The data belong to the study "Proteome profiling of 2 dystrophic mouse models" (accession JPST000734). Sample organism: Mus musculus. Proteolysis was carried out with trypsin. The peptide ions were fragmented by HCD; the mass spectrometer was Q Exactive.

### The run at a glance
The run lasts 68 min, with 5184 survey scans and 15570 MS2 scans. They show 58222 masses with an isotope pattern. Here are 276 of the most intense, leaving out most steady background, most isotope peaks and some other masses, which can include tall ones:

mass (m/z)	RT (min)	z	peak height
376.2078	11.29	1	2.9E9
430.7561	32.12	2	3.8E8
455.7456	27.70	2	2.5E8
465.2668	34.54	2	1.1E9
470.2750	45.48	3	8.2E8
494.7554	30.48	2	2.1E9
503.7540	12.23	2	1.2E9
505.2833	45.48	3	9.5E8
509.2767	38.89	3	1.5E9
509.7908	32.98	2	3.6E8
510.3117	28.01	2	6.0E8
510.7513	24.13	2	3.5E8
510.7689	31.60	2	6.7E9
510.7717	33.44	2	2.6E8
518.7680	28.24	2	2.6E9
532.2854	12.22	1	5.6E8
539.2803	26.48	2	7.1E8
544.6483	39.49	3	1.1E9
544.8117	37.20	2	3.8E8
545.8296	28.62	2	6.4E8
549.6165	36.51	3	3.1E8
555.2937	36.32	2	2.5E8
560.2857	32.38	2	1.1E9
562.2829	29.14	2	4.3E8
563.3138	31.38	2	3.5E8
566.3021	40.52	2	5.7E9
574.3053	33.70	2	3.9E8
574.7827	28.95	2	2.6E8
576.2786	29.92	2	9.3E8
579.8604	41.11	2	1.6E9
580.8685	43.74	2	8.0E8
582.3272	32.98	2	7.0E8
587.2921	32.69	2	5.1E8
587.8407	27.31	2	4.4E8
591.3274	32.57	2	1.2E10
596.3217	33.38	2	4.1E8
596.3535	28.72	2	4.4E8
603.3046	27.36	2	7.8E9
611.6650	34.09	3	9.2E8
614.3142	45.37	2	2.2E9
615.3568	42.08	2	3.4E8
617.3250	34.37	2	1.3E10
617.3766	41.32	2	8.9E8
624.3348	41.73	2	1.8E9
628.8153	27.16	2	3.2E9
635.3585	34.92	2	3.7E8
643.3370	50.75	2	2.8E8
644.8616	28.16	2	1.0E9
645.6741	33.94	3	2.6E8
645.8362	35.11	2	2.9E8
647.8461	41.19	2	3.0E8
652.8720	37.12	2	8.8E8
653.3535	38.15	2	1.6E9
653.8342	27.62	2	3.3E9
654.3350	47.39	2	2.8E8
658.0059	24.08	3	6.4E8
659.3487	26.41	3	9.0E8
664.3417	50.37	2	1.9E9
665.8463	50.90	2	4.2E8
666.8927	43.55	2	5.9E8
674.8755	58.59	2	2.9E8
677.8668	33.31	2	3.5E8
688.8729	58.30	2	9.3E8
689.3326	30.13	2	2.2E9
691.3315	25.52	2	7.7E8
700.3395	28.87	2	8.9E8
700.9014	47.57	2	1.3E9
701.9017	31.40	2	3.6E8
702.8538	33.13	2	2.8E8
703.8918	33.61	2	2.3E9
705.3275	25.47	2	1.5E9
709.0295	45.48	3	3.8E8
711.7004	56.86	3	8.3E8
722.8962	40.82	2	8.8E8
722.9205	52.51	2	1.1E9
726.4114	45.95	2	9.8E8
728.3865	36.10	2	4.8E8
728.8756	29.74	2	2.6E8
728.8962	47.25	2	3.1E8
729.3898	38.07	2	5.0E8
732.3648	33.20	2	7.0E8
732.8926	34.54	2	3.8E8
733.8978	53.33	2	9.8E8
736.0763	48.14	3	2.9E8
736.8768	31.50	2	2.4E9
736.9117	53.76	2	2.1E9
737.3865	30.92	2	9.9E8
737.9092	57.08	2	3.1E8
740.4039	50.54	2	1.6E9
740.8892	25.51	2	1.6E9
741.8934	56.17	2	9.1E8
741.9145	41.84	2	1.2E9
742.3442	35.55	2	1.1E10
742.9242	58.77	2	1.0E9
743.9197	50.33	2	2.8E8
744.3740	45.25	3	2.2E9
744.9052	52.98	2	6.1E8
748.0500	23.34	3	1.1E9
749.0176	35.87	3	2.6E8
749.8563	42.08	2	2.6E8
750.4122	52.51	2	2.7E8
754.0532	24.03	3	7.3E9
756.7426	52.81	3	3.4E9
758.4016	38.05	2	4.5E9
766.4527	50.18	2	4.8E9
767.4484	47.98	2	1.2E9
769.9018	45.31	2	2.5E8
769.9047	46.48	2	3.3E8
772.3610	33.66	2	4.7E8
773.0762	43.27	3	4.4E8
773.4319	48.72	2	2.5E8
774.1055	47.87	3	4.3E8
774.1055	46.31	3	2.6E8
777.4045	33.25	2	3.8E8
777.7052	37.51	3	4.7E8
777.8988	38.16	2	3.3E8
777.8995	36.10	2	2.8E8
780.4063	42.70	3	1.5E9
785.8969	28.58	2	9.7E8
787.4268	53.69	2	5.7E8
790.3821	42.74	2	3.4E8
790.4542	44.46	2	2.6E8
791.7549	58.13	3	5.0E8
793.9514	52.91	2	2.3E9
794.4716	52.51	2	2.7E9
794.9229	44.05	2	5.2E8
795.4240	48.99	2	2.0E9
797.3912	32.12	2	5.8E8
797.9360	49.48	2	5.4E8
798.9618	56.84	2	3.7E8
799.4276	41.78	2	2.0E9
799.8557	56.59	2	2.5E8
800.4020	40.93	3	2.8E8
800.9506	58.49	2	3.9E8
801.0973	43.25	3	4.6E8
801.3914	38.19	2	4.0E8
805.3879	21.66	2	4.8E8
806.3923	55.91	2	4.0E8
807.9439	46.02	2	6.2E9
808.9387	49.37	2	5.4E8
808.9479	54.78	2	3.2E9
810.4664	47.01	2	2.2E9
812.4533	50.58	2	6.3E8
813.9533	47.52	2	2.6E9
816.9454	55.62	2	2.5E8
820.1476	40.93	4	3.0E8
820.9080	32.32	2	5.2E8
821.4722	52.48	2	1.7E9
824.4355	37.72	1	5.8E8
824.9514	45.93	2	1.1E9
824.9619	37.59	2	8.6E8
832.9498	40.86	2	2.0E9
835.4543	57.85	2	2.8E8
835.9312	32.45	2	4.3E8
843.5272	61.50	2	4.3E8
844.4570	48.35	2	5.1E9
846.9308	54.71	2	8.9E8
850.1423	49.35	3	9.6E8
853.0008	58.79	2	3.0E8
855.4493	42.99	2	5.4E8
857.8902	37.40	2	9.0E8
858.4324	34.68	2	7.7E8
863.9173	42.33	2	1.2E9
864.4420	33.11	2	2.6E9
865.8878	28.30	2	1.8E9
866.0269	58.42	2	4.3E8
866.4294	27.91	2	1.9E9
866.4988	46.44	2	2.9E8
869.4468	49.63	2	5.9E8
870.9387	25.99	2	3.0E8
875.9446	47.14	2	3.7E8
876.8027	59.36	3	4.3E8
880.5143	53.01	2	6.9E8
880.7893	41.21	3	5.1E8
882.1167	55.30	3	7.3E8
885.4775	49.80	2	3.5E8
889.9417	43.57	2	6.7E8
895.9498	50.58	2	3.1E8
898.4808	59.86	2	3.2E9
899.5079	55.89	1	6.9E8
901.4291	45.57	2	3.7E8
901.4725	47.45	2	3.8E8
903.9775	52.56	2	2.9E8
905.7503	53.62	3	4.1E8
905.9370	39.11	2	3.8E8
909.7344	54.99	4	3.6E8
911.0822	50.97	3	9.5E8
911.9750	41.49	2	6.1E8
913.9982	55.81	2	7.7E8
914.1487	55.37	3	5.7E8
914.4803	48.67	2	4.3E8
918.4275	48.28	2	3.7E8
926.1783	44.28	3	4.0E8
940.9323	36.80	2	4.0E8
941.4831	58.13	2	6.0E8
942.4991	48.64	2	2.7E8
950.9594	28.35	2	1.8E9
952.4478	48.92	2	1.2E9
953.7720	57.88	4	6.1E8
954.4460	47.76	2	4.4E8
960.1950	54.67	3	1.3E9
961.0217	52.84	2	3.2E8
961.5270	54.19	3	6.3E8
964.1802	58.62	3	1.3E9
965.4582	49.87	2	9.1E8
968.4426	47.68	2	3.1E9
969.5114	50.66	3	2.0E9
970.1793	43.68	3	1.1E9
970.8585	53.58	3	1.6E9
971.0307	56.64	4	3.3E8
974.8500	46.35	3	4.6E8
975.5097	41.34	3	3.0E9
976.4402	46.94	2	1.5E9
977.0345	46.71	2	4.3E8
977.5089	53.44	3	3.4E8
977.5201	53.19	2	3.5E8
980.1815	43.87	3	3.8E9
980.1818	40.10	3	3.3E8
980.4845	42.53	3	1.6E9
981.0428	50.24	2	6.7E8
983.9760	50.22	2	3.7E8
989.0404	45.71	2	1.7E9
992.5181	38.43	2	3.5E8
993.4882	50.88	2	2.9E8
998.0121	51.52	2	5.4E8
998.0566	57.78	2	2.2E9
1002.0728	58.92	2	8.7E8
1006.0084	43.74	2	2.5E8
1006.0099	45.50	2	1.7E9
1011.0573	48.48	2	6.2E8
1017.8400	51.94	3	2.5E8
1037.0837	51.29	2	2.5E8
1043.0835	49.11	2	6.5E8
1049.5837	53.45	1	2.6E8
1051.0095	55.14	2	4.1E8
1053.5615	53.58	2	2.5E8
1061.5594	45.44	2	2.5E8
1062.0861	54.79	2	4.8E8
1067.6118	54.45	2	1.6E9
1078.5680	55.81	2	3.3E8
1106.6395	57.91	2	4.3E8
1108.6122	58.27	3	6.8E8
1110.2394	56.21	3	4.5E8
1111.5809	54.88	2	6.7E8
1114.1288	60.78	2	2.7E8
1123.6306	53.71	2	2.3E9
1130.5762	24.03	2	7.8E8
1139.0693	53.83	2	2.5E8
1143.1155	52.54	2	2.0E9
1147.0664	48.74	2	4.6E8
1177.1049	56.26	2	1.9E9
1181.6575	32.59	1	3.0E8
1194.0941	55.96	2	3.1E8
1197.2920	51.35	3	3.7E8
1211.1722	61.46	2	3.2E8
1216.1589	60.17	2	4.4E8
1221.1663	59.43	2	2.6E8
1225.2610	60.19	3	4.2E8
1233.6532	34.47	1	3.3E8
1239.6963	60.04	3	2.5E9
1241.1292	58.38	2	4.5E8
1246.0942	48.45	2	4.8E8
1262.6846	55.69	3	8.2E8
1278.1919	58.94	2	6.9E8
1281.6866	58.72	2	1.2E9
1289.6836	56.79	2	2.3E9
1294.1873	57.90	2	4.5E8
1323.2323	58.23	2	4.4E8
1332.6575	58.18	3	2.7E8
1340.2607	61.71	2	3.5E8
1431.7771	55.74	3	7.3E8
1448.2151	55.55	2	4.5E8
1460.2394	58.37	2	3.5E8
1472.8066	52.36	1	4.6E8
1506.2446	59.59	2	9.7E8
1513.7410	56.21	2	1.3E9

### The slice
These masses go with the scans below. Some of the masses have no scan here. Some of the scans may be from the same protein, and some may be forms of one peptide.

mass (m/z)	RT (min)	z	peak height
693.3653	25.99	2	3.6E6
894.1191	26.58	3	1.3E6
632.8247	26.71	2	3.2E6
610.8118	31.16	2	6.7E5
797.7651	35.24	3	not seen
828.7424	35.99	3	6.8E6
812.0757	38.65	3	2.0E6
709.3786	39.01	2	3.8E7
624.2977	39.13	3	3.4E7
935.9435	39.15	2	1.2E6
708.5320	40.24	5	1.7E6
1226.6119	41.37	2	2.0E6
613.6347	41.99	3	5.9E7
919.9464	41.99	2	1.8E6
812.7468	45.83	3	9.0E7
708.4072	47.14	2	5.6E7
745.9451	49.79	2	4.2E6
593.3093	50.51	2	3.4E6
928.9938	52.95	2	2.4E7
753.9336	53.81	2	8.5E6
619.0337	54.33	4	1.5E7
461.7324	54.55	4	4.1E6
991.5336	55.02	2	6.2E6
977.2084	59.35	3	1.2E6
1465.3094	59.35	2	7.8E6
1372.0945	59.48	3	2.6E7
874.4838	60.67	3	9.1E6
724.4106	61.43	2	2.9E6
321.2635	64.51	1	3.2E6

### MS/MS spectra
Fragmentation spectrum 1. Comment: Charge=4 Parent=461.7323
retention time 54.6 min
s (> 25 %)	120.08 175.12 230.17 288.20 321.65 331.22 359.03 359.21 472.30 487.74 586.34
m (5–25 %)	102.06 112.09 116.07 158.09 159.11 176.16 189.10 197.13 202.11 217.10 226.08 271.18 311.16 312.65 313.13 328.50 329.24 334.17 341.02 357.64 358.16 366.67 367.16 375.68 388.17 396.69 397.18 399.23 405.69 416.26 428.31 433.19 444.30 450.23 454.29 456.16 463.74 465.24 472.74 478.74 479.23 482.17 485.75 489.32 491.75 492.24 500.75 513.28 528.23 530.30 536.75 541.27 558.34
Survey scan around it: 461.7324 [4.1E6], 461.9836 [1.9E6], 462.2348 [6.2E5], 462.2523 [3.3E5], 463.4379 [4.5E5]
Top candidate: [TMT6plex]-ELNFSVDEINQIR and a calcium ion in place of two protons (+37.947 Da), position not fixed by the fragments
Confidence: 90%
What each peak is:
102.06  Imm-E
112.09  Imm-R-NH3
120.08  Imm-F
158.09  y1-NH3
175.12  y1
230.17  whole tag
271.18  y2-NH3
288.20  y2
331.22  a1
359.21  b1
396.69  y6-H2O++
397.18  y6-NH3++
399.23  y3-NH3
405.69  y6++
416.26  y3
444.30  a2
454.29  b2-H2O
472.30  b2
513.28  y4-NH3
530.30  y4
558.34  a3
586.34  b3

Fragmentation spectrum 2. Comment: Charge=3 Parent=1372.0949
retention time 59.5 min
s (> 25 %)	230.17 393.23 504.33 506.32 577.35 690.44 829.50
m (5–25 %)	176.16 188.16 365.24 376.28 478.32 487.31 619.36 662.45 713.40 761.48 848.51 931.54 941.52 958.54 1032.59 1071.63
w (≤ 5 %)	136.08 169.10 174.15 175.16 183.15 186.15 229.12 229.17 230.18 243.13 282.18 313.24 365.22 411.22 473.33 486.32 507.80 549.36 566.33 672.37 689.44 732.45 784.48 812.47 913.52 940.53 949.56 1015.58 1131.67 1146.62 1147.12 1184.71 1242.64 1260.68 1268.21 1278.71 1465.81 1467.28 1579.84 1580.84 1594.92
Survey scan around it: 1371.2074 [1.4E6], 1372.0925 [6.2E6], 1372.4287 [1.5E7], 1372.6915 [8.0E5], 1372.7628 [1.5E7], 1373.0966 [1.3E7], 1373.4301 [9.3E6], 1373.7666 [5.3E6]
Top candidate: [TMT6plex]-YIAIASTTVETAEPEK[TMT6plex]EVEPALELLEPIDQK[TMT6plex]
Confidence: 99%
What each peak is:
136.08  Imm-Y
169.10  internal PA
229.12  internal VE
230.17  whole tag
243.13  internal LE
282.18  internal PAL
365.24  a1
376.28  y1
393.23  b1
411.22  internal EPAL
478.32  a2
486.32  y2-H2O
487.31  y2-NH3
504.33  y2
506.32  b2
549.36  a3
577.35  b3
619.36  y3
662.45  a4
690.44  b4
713.40  internal EPEK[TMT6plex]
732.45  y4
761.48  b5
812.47  y5-NH3
829.50  y5
848.51  b6
931.54  b7-H2O
940.53  y6-H2O
941.52  y6-NH3
949.56  b7
958.54  y6
1032.59  b8-H2O
1071.63  y7
1131.67  b9-H2O
1146.62  b17++
1184.71  y8
1260.68  b19++
1268.21  y18++
1278.71  b10
1579.84  b13
1580.84  b13 iso1
1594.92  y12

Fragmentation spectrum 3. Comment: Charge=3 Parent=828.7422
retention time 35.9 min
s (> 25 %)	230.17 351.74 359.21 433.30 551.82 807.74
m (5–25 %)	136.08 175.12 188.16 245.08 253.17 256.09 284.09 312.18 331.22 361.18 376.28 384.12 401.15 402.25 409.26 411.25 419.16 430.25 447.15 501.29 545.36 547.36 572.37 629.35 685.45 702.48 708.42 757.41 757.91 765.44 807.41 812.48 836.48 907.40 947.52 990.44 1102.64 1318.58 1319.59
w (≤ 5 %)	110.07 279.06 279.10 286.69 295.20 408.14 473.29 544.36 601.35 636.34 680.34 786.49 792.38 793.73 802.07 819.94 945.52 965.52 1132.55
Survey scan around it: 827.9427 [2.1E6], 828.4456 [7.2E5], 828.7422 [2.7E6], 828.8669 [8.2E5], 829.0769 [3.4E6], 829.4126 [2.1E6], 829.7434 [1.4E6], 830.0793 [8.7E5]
Top candidate: [TMT6plex]-EAAQM[Dioxidation]DM[Oxidation]VNDGVEDLRGK[TMT6plex]
Confidence: 90%
What each peak is:
230.17  whole tag
245.08  internal ED
279.06  internal M[Dioxidation]D
286.69  y3-NH3++
295.20  y3++
331.22  a1
351.74  y4++
359.21  b1
376.28  y1
402.25  a2
409.26  y5++
430.25  b2
433.30  y2
473.29  a3
501.29  b3
551.82  y8++
572.37  y3-NH3
601.35  a4
629.35  b4
685.45  y4-NH3
702.48  y4
792.38  b5
807.41  p-CH4SO+++
907.40  b6
990.44  b7-CH4SO
1102.64  y8
1318.58  b10-CH4SO
1319.59  b10-CH4SO iso1

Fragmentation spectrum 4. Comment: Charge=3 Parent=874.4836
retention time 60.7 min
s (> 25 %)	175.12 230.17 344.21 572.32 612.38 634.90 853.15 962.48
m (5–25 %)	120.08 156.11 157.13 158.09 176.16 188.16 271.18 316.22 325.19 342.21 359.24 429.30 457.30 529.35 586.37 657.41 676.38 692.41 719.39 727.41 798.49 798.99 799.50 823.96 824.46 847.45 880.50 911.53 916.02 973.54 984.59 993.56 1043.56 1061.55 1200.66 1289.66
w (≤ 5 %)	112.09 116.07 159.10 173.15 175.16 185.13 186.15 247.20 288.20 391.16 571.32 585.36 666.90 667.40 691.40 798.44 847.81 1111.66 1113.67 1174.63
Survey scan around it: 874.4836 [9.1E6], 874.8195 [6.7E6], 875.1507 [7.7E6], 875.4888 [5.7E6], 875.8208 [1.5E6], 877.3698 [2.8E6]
Top candidate: [TMT6plex]-NLDFQDVLDK[TMT6plex]LADM[Oxidation]GIAIR
Confidence: 99%
What each peak is:
112.09  Imm-R-NH3
120.08  Imm-F
157.13  internal LA-CO
158.09  y1-NH3
175.12  y1
185.13  internal LA
230.17  whole tag
271.18  y2-NH3
288.20  y2
316.22  a1
342.21  y3-NH3
344.21  b1
359.24  y3
391.16  internal DFQ
429.30  a2
457.30  b2
529.35  y5
572.32  b3
612.38  y6-CH4SO
634.90  y10-CH4SO++
657.41  internal DK[TMT6plex]LA
666.90  y10++
667.40  y10++ iso1
676.38  y6
691.40  a4
719.39  b4
727.41  y7-CH4SO
823.96  b10++
824.46  b10++ iso1
847.45  b5
853.15  p-CH4SO+++
880.50  b11++
911.53  y9-CH4SO
916.02  b12++
962.48  b6
973.54  b13++
1061.55  b7
1174.63  b8
1289.66  b9

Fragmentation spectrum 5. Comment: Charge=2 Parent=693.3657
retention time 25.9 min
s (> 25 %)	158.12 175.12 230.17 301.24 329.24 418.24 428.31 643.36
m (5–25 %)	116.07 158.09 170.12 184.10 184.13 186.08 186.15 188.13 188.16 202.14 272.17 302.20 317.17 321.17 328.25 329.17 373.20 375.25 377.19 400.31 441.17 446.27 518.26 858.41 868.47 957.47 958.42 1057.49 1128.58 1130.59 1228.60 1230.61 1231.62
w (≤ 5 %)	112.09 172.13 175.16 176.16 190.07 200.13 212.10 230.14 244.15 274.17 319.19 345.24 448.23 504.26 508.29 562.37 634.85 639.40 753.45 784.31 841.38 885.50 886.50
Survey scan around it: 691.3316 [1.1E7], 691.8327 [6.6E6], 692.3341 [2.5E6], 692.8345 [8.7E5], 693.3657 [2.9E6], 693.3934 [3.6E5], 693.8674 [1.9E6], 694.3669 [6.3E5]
Top candidate: [TMT6plex]-VVPNNDK[Succinyl]DR
Confidence: 90%
What each peak is:
112.09  Imm-R-NH3
158.09  y1-NH3
175.12  y1
212.10  internal PN
230.17  whole tag
301.24  a1
329.24  b1
400.31  a2
428.31  b2
441.17  internal PNND
518.26  y3
639.40  b4
753.45  b5
784.31  internal PNNDK[Succinyl]D
868.47  b6
958.42  y7
1057.49  y8

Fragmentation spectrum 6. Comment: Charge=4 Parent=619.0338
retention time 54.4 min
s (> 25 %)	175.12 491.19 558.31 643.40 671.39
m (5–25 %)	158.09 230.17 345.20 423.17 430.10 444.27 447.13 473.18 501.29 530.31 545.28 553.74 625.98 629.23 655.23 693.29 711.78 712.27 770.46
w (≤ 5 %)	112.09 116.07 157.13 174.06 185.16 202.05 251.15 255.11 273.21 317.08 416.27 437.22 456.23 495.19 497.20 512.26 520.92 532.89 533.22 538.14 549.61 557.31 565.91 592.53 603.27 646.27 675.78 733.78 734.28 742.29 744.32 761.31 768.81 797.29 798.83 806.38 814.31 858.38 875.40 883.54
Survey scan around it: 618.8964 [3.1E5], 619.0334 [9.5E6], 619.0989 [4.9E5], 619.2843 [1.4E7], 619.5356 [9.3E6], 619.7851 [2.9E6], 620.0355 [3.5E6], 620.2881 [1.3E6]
Top candidate: unidentified

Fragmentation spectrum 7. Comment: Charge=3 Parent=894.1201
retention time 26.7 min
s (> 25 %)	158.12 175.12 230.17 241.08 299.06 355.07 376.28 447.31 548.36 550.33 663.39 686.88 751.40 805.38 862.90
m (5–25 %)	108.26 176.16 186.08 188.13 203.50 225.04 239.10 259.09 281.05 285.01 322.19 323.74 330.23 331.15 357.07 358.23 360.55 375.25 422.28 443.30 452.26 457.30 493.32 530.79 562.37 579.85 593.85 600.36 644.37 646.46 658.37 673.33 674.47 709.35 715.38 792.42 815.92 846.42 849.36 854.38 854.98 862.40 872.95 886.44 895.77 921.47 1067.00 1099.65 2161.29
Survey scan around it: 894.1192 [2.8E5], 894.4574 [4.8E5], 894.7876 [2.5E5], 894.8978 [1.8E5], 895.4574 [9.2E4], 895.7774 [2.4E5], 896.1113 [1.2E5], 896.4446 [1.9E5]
Top candidate: [TMT6plex]-SK[TMT6plex]PAAADSEGEEEEEDTAK[TMT6plex]
Confidence: 99%
What each peak is:
230.17  whole tag
241.08  internal EE-H2O
259.09  internal EE
376.28  y1
447.31  y2
457.30  b5++
548.36  y3
550.33  b7++
593.85  b8++
646.46  a2
658.37  b9++
663.39  y4
674.47  b2
686.88  b10++
751.40  b11++
792.42  y5
815.92  b12++
921.47  y6
1067.00  b16++
1099.65  b7

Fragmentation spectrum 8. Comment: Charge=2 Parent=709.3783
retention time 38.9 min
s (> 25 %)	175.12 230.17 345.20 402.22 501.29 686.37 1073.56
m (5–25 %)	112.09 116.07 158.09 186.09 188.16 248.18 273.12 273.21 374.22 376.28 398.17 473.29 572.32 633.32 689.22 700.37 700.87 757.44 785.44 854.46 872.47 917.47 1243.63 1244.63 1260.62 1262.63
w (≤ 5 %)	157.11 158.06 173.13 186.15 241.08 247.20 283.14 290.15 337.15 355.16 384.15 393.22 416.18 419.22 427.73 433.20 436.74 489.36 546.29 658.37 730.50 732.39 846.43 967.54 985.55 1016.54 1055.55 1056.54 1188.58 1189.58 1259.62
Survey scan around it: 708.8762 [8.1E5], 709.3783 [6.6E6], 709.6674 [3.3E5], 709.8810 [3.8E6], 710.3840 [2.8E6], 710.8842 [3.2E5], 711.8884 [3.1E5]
Top candidate: [TMT6plex]-DGVANVSIE[Methyl]DR
Confidence: 90%
What each peak is:
112.09  Imm-R-NH3
157.11  y1-H2O
158.09  y1-NH3
175.12  y1
186.09  internal AN
230.17  whole tag
273.12  y2-NH3
290.15  y2
345.20  b1
374.22  a2
402.22  b2
416.18  y3-NH3
433.20  y3
473.29  a3
501.29  b3
546.29  y4
572.32  b4
633.32  y5
658.37  a5
686.37  b5
700.37  p-H2O++
700.87  p-H2O++ iso1
732.39  y6
757.44  a6
785.44  b6
846.43  y7
854.46  b7-H2O
872.47  b7
917.47  y8
967.54  b8-H2O
985.55  b8
1016.54  y9
1055.55  y10-H2O
1056.54  y10-NH3
1073.56  y10
1243.63  b10
1244.63  b10 iso1

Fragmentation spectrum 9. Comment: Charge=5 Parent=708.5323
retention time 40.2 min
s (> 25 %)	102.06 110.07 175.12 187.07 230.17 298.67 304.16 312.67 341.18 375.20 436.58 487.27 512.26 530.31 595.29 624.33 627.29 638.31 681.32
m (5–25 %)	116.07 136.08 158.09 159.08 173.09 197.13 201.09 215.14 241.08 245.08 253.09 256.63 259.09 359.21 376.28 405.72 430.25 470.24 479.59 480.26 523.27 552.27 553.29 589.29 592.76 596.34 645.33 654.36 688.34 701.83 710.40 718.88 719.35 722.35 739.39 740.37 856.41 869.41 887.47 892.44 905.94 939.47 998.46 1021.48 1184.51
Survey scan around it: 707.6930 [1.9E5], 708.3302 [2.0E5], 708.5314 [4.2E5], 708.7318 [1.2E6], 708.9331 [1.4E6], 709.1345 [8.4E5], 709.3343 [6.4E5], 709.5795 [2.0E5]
Top candidate: [TMT6plex]-EAGHGPGK[TMT6plex]DEMTDEELAEGEEEIDHAER
Confidence: 99%
What each peak is:
102.06  Imm-E
110.07  Imm-H
158.09  y1-NH3
159.08  internal EG-CO
173.09  internal AE-CO
175.12  y1
187.07  internal EG
201.09  internal AE
230.17  whole tag
241.08  internal EE-H2O
245.08  internal DE
253.09  internal DH
256.63  y4++
259.09  internal EE
304.16  y2
312.67  b4++
341.18  b5++
359.21  b1
375.20  y3
430.25  b2
436.58  b9+++
479.59  b10+++
487.27  b3
512.26  y4
523.27  b11+++
592.76  y10++
595.29  b13+++
596.34  a4
624.33  b4
627.29  y5
638.31  b14+++
654.36  b9++
681.32  b15+++
718.88  b10++
722.35  y6-H2O
740.37  y6
869.41  y7
892.44  b13++
998.46  y8
1021.48  b15++
1184.51  y10

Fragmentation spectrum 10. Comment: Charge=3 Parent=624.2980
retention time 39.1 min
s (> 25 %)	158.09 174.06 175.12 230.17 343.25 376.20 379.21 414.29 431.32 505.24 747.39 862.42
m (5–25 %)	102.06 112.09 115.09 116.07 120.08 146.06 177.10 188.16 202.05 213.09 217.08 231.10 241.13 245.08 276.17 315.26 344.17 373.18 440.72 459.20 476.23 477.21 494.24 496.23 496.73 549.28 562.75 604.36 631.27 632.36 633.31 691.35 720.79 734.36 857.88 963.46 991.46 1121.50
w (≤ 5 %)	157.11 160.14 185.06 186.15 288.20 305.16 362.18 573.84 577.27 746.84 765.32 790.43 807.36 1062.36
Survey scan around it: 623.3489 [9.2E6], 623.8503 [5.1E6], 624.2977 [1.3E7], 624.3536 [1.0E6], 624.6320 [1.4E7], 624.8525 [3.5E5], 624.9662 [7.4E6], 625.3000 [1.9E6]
Top candidate: [TMT6plex]-IAW[Dioxidation]DDEETRDGFR
Confidence: 90%
What each peak is:
102.06  Imm-E
112.09  Imm-R-NH3
120.08  Imm-F
157.11  y1-H2O
158.09  y1-NH3
175.12  y1
213.09  internal ET-H2O
217.08  internal DE-CO
230.17  whole tag
231.10  internal ET
245.08  internal DE
305.16  y2-NH3
315.26  a1
343.25  b1
362.18  y3-NH3
373.18  internal TRD
376.20  y6++
379.21  y3
414.29  b2
440.72  y7++
476.23  y4-H2O
477.21  y4-NH3
494.24  y4
496.23  y8-H2O++
496.73  y8-H2O++ iso1
505.24  y8++
562.75  y9++
604.36  a3
632.36  b3
633.31  y5-NH3
720.79  y11-NH3++
734.36  y6-NH3
746.84  b10++
747.39  b4
862.42  b5
963.46  a6
991.46  b6

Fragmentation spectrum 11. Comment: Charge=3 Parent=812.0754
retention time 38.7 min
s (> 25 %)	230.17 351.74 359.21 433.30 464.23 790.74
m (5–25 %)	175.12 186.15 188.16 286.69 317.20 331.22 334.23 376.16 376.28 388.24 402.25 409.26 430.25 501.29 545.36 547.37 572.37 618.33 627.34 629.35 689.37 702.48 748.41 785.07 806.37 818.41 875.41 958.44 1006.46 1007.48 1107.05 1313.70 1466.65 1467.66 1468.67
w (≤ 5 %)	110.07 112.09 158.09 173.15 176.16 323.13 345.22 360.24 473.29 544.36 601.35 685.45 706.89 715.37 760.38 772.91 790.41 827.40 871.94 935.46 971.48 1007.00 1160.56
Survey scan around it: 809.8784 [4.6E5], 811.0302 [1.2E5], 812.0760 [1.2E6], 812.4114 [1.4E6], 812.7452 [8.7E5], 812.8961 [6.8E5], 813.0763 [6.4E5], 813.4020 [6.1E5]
Compared with scan 3, this peptide measures about 50.00 Da lighter. Recurring here: that scan's b2, b3, b4, y1, y2, y4, y4++ and y5++.
Top candidate: [TMT6plex]-EAAQMDM[Oxidation]VND[Dehydrated]GVEDLRGK[TMT6plex]
Confidence: 60%
Next best: [TMT6plex]-EAAQMDM[Oxidation]VNDGVE[Dehydrated]DLRGK[TMT6plex], probability 15%; [TMT6plex]-EAAQMDM[Oxidation]VNDGVED[Dehydrated]LRGK[TMT6plex], probability 10%; none of these, probability 15%
What each peak is (best match):
112.09  Imm-R-NH3
230.17  whole tag
286.69  y3-NH3++
331.22  a1
351.74  y4++
359.21  b1
376.28  y1
402.25  a2
409.26  y5++
430.25  b2
433.30  y2
473.29  a3
501.29  b3
572.37  y3-NH3
601.35  a4
629.35  b4
685.45  y4-NH3
702.48  y4
706.89  y11++
760.38  b5
790.74  p-CH4SO+++
875.41  b6
958.44  b7-CH4SO
1313.70  y10

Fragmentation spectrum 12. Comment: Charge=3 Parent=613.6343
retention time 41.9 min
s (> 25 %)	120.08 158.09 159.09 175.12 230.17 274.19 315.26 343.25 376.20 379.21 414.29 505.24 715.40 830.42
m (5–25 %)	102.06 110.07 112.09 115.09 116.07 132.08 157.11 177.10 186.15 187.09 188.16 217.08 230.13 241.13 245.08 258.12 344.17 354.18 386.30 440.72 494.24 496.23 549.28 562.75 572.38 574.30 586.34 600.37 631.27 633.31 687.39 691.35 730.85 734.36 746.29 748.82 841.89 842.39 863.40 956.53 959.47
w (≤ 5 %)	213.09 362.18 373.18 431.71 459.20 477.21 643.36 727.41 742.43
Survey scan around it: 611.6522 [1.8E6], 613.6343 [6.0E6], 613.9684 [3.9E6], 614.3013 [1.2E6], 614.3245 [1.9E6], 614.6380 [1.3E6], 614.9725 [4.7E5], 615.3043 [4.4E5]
Compared with scan 10, the neutral mass is about 31.99 Da lighter. The peaks in common include that scan's b2, y1, y3, y4, y6++, y7++, y8++ and y9++. Shifted by that mass, divided by the ion's charge: that scan's b3 to 600.37, b4 to 715.40, b5 to 830.42, b6 to 959.47, b10++ to 730.85.
Top candidate: [TMT6plex]-IAWDDEETRDGFR
Confidence: 99%
What each peak is:
102.06  Imm-E
112.09  Imm-R-NH3
120.08  Imm-F
157.11  y1-H2O
158.09  y1-NH3
159.09  Imm-W
175.12  y1
217.08  internal DE-CO
230.13  internal AW-CO
230.17  whole tag
245.08  internal DE
258.12  internal AW
315.26  a1
343.25  b1
362.18  y3-NH3
373.18  internal TRD
376.20  y6++
379.21  y3
386.30  a2
414.29  b2
431.71  y7-H2O++
440.72  y7++
477.21  y4-NH3
494.24  y4
496.23  y8-H2O++
505.24  y8++
562.75  y9++
572.38  a3
600.37  b3
633.31  y5-NH3
715.40  b4
730.85  b10++
734.36  y6-NH3
748.82  y12++
830.42  b5
863.40  y7-NH3
959.47  b6

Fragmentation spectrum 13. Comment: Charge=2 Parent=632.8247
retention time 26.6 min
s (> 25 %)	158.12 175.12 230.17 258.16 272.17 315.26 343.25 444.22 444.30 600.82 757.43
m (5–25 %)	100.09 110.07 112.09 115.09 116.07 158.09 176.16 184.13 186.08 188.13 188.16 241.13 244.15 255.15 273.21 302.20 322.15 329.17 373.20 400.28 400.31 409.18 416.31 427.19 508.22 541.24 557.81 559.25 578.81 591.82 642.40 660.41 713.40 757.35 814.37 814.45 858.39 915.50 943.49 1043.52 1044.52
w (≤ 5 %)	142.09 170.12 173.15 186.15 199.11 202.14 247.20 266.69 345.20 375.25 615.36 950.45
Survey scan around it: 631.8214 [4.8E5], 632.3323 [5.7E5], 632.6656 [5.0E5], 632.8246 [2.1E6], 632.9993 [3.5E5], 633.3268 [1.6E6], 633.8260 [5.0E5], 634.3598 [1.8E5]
Top candidate: [TMT6plex]-LTPTN[Deamidated]GEM[Oxidation]R
Confidence: 99%
What each peak is:
112.09  Imm-R-NH3
158.09  y1-NH3
175.12  y1
230.17  whole tag
258.16  y2-CH4SO
315.26  a1
322.15  y2
343.25  b1
416.31  a2
444.22  y4-CH4SO
444.30  b2
508.22  y4
559.25  y5-CH4SO
600.82  p-CH4SO++
642.40  b4
757.35  y7-CH4SO
757.43  b5
814.45  b6
858.39  y8-CH4SO
915.50  a7
943.49  b7

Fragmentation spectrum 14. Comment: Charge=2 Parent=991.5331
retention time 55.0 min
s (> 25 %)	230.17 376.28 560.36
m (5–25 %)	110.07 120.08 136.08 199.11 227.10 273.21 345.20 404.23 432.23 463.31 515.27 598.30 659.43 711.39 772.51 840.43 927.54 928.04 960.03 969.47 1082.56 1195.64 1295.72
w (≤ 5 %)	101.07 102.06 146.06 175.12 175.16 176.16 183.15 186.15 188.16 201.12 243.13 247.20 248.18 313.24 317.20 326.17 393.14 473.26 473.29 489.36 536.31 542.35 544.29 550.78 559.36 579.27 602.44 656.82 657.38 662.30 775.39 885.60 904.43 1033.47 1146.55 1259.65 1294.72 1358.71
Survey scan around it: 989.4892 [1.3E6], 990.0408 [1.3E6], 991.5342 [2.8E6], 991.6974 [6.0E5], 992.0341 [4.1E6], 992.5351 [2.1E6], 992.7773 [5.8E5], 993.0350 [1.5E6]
Top candidate: [TMT6plex]-DSM[Oxidation]M[Oxidation]IEELLVPSK[TMT6plex]
Confidence: 99%
What each peak is:
102.06  Imm-E
230.17  whole tag
243.13  internal IE
317.20  a1
345.20  b1
376.28  y1
404.23  a2
432.23  b2
463.31  y2
515.27  b3-CH4SO
542.35  y3-H2O
560.36  y3
579.27  b3
659.43  y4
662.30  b4-CH4SO
772.51  y5
775.39  b5-CH4SO
885.60  y6
904.43  b6-CH4SO
1033.47  b7-CH4SO
1146.55  b8-CH4SO
1259.65  b9-CH4SO
1358.71  b10-CH4SO

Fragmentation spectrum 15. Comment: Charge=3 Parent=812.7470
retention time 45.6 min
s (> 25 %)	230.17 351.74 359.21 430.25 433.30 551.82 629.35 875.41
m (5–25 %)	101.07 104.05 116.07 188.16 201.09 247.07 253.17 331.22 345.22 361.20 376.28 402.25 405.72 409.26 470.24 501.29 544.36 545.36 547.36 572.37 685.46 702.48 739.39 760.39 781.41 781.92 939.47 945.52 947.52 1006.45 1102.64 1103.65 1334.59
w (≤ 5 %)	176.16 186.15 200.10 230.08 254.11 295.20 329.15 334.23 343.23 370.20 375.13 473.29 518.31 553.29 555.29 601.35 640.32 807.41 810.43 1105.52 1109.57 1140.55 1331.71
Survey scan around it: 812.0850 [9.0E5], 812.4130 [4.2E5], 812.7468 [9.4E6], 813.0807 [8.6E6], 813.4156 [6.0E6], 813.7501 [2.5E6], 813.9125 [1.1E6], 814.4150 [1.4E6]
Relative to scan 3, this peptide measures about 47.99 Da lighter. The peaks in common include that scan's y1, y2, y3++, y4, y4++, y5++, y8 and y8++.
Top candidate: [TMT6plex]-EAAQMDMVNDGVEDLRGK[TMT6plex]
Confidence: 99%
What each peak is:
101.07  Imm-Q
104.05  Imm-M
200.10  internal AQ
230.08  internal ND
230.17  whole tag
247.07  internal MD
295.20  y3++
329.15  internal VND
331.22  a1
343.23  y4-NH3++
351.74  y4++
359.21  b1
375.13  internal QMD
376.28  y1
402.25  a2
409.26  y5++
430.25  b2
433.30  y2
473.29  a3
501.29  b3
551.82  y8++
572.37  y3-NH3
601.35  a4
629.35  b4
685.46  y4-NH3
702.48  y4
760.39  b5
781.41  y12++
781.92  y12++ iso1
875.41  b6
1006.45  b7
1102.64  y8
1103.65  y8 iso1
1105.52  b8
1331.71  y10
1334.59  b10

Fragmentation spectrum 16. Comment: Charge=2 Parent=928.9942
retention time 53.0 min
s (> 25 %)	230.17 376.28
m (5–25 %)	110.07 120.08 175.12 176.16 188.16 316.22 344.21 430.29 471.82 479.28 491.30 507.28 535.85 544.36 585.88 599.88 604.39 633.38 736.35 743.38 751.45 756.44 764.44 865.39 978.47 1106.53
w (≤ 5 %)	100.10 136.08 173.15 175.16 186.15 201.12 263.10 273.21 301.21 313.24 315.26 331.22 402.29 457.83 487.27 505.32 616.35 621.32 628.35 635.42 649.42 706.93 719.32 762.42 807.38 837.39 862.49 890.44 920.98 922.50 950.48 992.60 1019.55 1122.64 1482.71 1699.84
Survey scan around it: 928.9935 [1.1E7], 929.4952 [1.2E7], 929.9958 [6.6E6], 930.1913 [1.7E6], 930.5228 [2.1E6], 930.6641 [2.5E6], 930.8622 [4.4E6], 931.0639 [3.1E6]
Top candidate: [TMT6plex]-NYNDELQFLDK[TMT6plex]
Confidence: 99%
What each peak is:
120.08  Imm-F
136.08  Imm-Y
230.17  whole tag
316.22  a1
344.21  b1
376.28  y1
479.28  a2
491.30  y2
507.28  b2
604.39  y3
621.32  b3
719.32  b4-NH3
736.35  b4
751.45  y4
837.39  a5
862.49  y5-NH3
865.39  b5
950.48  a6
978.47  b6
992.60  y6
1106.53  b7

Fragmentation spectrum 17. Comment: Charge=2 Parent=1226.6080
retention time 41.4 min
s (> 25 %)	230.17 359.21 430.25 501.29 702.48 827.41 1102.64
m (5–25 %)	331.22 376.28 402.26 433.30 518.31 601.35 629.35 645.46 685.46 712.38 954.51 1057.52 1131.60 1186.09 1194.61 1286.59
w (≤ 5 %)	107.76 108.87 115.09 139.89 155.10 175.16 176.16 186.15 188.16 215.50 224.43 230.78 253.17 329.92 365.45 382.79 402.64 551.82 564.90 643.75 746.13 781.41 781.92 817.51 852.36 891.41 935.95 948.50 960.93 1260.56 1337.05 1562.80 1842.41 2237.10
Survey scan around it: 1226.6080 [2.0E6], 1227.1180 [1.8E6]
Against scan 15, this peptide measures about 15.98 Da heavier. Shared peaks include that scan's b2, b3, b4, y1, y2, y4, y8 and y12++. Moved by the same mass: that scan's b6 to 891.41.
Top candidate: [TMT6plex]-EAAQM[Oxidation]DMVNDGVEDLRGK[TMT6plex]
Confidence: 90%
What each peak is:
230.17  whole tag
331.22  a1
359.21  b1
376.28  y1
402.26  a2
430.25  b2
433.30  y2
501.29  b3
601.35  a4
629.35  b4
685.46  y4-NH3
702.48  y4
712.38  b5-CH4SO
781.41  y12++
817.51  y5
827.41  b6-CH4SO
891.41  b6
1057.52  b8-CH4SO
1102.64  y8
1194.61  p-CH4SO++
1286.59  b10-CH4SO

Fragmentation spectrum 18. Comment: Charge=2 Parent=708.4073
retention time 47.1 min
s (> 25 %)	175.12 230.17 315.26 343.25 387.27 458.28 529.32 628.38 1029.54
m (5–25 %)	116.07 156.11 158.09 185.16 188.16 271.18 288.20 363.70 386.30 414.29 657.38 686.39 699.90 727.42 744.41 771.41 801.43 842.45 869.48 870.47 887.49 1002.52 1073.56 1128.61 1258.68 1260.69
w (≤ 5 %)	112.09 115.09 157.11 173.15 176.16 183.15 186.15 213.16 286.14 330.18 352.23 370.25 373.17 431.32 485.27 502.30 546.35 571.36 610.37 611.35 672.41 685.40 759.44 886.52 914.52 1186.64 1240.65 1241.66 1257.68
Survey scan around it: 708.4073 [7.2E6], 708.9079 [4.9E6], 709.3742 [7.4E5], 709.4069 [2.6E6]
Top candidate: [TMT6plex]-LADQSGLDVIR
Confidence: 99%
What each peak is:
112.09  Imm-R-NH3
157.11  y1-H2O
158.09  y1-NH3
175.12  y1
185.16  internal VI-CO
213.16  internal VI
230.17  whole tag
271.18  y2-NH3
286.14  internal GLD
288.20  y2
315.26  a1
343.25  b1
370.25  y3-NH3
373.17  internal SGLD
386.30  a2
387.27  y3
414.29  b2
485.27  y4-NH3
502.30  y4
529.32  b3
657.38  b4
672.41  y6
699.90  p-NH3++
744.41  b5
759.44  y7
801.43  b6
869.48  y8-H2O
870.47  y8-NH3
886.52  a7
887.49  y8
914.52  b7
1002.52  y9
1029.54  b8
1073.56  y10
1128.61  b9

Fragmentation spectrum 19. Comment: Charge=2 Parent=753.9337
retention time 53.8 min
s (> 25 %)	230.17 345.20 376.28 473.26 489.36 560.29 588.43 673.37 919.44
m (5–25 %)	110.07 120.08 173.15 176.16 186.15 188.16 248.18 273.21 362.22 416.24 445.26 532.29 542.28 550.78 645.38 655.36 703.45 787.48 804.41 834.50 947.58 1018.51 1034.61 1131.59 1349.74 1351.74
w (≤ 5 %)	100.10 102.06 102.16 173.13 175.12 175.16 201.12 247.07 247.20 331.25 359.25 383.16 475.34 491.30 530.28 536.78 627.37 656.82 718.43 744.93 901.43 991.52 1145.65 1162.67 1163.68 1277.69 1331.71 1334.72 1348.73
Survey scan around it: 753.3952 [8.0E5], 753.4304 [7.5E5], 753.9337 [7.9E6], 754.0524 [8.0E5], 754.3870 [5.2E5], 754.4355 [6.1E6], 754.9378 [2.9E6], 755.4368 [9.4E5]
Top candidate: [TMT6plex]-DQSIMDVLK[TMT6plex]
Confidence: 99%
What each peak is:
173.13  internal SI-CO
201.12  internal SI
230.17  whole tag
247.07  internal MD
345.20  b1
359.25  y1-NH3
376.28  y1
445.26  a2
473.26  b2
489.36  y2
532.29  a3
542.28  b3-H2O
560.29  b3
588.43  y3
645.38  a4
655.36  b4-H2O
673.37  b4
703.45  y4
744.93  p-H2O++
804.41  b5
834.50  y5
901.43  b6-H2O
919.44  b6
947.58  y6
1018.51  b7
1034.61  y7
1131.59  b8
1145.65  y8-NH3
1162.67  y8
1163.68  y8 iso1

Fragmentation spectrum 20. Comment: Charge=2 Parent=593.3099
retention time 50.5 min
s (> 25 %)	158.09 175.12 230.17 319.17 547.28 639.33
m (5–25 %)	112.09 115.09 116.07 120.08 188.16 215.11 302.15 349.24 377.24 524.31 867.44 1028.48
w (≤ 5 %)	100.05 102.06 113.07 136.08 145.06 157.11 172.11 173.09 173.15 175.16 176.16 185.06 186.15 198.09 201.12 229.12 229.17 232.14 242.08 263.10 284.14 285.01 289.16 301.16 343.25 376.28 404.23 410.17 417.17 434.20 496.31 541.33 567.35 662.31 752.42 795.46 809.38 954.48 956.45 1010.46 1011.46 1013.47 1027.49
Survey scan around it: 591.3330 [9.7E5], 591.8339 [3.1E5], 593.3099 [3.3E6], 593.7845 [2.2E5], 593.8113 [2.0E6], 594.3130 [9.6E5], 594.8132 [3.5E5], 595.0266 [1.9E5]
Top candidate: [TMT6plex]-FFDIDSGR
Confidence: 99%
What each peak is:
112.09  Imm-R-NH3
120.08  Imm-F
145.06  internal SG
157.11  y1-H2O
158.09  y1-NH3
175.12  y1
201.12  internal DI-CO
215.11  y2-NH3
229.12  internal DI
230.17  whole tag
232.14  y2
263.10  internal FD
301.16  y3-H2O
302.15  y3-NH3
319.17  y3
349.24  a1
377.24  b1
417.17  y4-NH3
434.20  y4
496.31  a2
524.31  b2
547.28  y5
639.33  b3
662.31  y6
752.42  b4
809.38  y7
867.44  b5
954.48  b6

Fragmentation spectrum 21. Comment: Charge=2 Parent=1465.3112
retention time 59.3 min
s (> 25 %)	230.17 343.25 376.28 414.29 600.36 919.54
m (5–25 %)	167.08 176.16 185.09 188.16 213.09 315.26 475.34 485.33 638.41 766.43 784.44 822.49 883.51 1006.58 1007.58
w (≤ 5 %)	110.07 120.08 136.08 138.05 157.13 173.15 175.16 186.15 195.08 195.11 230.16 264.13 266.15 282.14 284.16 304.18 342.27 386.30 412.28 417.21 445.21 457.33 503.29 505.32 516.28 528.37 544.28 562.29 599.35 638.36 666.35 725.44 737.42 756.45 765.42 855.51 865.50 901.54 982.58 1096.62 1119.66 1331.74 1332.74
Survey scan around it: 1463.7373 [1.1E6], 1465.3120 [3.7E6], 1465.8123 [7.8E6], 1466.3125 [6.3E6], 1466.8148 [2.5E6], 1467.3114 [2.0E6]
Top candidate: [TMT6plex]-LAADPSVVNLGQGFPDISPPSYVK[TMT6plex]
Confidence: 99%
What each peak is:
120.08  Imm-F
136.08  Imm-Y
167.08  internal PS-H2O
185.09  internal PS
195.11  internal PP
213.09  internal DP
230.17  whole tag
264.13  internal SPP-H2O
266.15  internal PSV-H2O
282.14  internal SPP
284.16  internal PSV
315.26  a1
343.25  b1
376.28  y1
386.30  a2
414.29  b2
445.21  internal PPSY
457.33  a3
475.34  y2
485.33  b3
544.28  internal PPSYV
600.36  b4
638.41  y3
725.44  y4
756.45  a6
766.43  b6-H2O
784.44  b6
822.49  y5
855.51  a7
865.50  b7-H2O
883.51  b7
901.54  y6-H2O
919.54  y6
982.58  b8
1006.58  y7
1007.58  y7 iso1
1096.62  b9
1119.66  y8
1331.74  y10
1332.74  y10 iso1

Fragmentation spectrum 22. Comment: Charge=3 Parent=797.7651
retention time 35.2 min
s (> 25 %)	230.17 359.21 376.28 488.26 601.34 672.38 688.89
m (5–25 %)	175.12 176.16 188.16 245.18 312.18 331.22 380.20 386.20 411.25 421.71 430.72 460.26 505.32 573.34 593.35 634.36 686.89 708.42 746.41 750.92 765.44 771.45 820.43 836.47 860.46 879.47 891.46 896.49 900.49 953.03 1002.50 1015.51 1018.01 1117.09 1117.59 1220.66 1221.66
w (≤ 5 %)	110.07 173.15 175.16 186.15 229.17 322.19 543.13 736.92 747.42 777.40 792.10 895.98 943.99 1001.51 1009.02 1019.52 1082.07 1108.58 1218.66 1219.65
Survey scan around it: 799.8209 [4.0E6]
Top candidate: [TMT6plex]-EELAVEDK[TMT6plex]QAGEEEK[TMT6plex]
Confidence: 99%
What each peak is:
230.17  whole tag
331.22  a1
359.21  b1
376.28  y1
460.26  a2
488.26  b2
505.32  y2
573.34  a3
601.34  b3
634.36  y3
672.38  b4
686.89  b8++
688.89  y8++
746.41  y9++
750.92  b9++
771.45  b5
792.10  p-NH3+++
820.43  y5
860.46  y11++
879.47  b12++
891.46  y6
895.98  y12++
896.49  y12++ iso1
900.49  b6
943.99  b13++
1001.51  y7-H2O
1002.50  y7-NH3
1015.51  b7
1019.52  y7

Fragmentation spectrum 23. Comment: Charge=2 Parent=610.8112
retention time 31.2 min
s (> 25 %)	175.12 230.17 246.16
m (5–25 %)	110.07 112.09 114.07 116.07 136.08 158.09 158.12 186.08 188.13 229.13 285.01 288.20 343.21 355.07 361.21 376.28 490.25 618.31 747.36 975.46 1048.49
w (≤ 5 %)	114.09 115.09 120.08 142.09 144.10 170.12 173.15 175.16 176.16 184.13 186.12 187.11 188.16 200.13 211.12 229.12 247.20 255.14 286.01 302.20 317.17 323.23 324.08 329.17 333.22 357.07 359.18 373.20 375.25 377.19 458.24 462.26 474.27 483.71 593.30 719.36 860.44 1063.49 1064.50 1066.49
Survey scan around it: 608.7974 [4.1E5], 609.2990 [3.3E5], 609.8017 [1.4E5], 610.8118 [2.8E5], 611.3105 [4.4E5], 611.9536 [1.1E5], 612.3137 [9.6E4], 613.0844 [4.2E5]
Top candidate: [TMT6plex]-MEQELDAR
Confidence: 99%
What each peak is:
112.09  Imm-R-NH3
158.09  y1-NH3
175.12  y1
229.12  internal LD
229.13  y2-NH3
230.17  whole tag
246.16  y2
333.22  a1
361.21  b1
462.26  a2
474.27  y4
490.25  b2
618.31  b3
719.36  a4
747.36  b4
860.44  b5
975.46  b6

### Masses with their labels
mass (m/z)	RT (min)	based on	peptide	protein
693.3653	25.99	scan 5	[TMT6plex]-VVPNNDK[Succinyl]DR	Flnc
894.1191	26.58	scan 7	[TMT6plex]-SK[TMT6plex]PAAADSEGEEEEEDTAK[TMT6plex]	Abcf1
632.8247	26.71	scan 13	[TMT6plex]-LTPTN[Deamidated]GEM[Oxidation]R	Abcf1
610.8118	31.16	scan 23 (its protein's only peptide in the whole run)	[TMT6plex]-MEQELDAR	Golga1 (rests on one peptide)
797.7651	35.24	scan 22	[TMT6plex]-EELAVEDK[TMT6plex]QAGEEEK[TMT6plex]	Abcf1
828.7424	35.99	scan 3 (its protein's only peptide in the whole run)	[TMT6plex]-EAAQM[Dioxidation]DM[Oxidation]VNDGVEDLRGK[TMT6plex]	Gstp1 (rests on one peptide)
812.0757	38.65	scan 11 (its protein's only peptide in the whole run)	[TMT6plex]-EAAQMDM[Oxidation]VND[Dehydrated]GVEDLRGK[TMT6plex] (site uncertain)	Gstp1 (rests on one peptide)
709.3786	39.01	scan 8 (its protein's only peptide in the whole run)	[TMT6plex]-DGVANVSIE[Methyl]DR	Sod1 (rests on one peptide)
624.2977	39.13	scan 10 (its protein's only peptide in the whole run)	[TMT6plex]-IAW[Dioxidation]DDEETRDGFR	Pcca (rests on one peptide)
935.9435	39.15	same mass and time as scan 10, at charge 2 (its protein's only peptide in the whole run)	[TMT6plex]-IAW[Dioxidation]DDEETRDGFR	Pcca (rests on one peptide)
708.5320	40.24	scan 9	[TMT6plex]-EAGHGPGK[TMT6plex]DEMTDEELAEGEEEIDHAER	a variant or close relative of Atp2b1
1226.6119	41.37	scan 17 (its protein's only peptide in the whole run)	[TMT6plex]-EAAQM[Oxidation]DMVNDGVEDLRGK[TMT6plex]	Gstp1 (rests on one peptide)
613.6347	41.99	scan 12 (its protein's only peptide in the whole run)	[TMT6plex]-IAWDDEETRDGFR	Pcca (rests on one peptide)
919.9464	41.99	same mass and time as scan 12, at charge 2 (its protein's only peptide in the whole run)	[TMT6plex]-IAWDDEETRDGFR	Pcca (rests on one peptide)
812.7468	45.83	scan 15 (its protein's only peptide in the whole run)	[TMT6plex]-EAAQMDMVNDGVEDLRGK[TMT6plex]	Gstp1 (rests on one peptide)
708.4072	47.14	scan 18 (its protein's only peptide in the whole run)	[TMT6plex]-LADQSGLDVIR	Mrpl43 (rests on one peptide)
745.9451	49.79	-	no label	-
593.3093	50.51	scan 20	[TMT6plex]-FFDIDSGR	Atp2b1
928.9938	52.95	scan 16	[TMT6plex]-NYNDELQFLDK[TMT6plex]	Rtcb
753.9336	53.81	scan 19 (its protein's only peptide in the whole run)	[TMT6plex]-DQSIMDVLK[TMT6plex]	Ubr3 (rests on one peptide)
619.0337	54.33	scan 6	no label	-
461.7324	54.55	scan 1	[TMT6plex]-ELNFSVDEINQIR + a calcium ion in place of two protons (+37.947 Da) (site open)	Ank3
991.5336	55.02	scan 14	[TMT6plex]-DSM[Oxidation]M[Oxidation]IEELLVPSK[TMT6plex]	Ank3
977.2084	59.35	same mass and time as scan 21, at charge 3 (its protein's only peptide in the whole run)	[TMT6plex]-LAADPSVVNLGQGFPDISPPSYVK[TMT6plex]	Kyat3 (rests on one peptide)
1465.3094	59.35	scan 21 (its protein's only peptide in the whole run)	[TMT6plex]-LAADPSVVNLGQGFPDISPPSYVK[TMT6plex]	Kyat3 (rests on one peptide)
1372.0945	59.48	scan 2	[TMT6plex]-YIAIASTTVETAEPEK[TMT6plex]EVEPALELLEPIDQK[TMT6plex]	Gdi1
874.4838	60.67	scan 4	[TMT6plex]-NLDFQDVLDK[TMT6plex]LADM[Oxidation]GIAIR	Rtcb
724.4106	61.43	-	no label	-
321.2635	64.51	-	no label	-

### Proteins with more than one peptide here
- Scans 1 and 14: 2 peptides of Ankyrin-3 (Ank3, G5E8K5). These scans cover residues 934-946 and 1499-1511 of its 1961 residues.
- Scans 4 and 16: 2 peptides of RNA-splicing ligase RtcB homolog (Rtcb, Q99LF4). These scans cover residues 4-14 and 442-460 of its 505 residues.
- Scans 7, 13 and 22: 3 peptides of ATP-binding cassette sub-family F member 1 (Abcf1, Q6P542). These scans cover residues 43-57, 187-205 and 667-675 of its 837 residues.
- Scans 9 and 20: 2 peptides of Plasma membrane calcium-transporting ATPase 1 (Atp2b1, G5E829) or of its close relatives.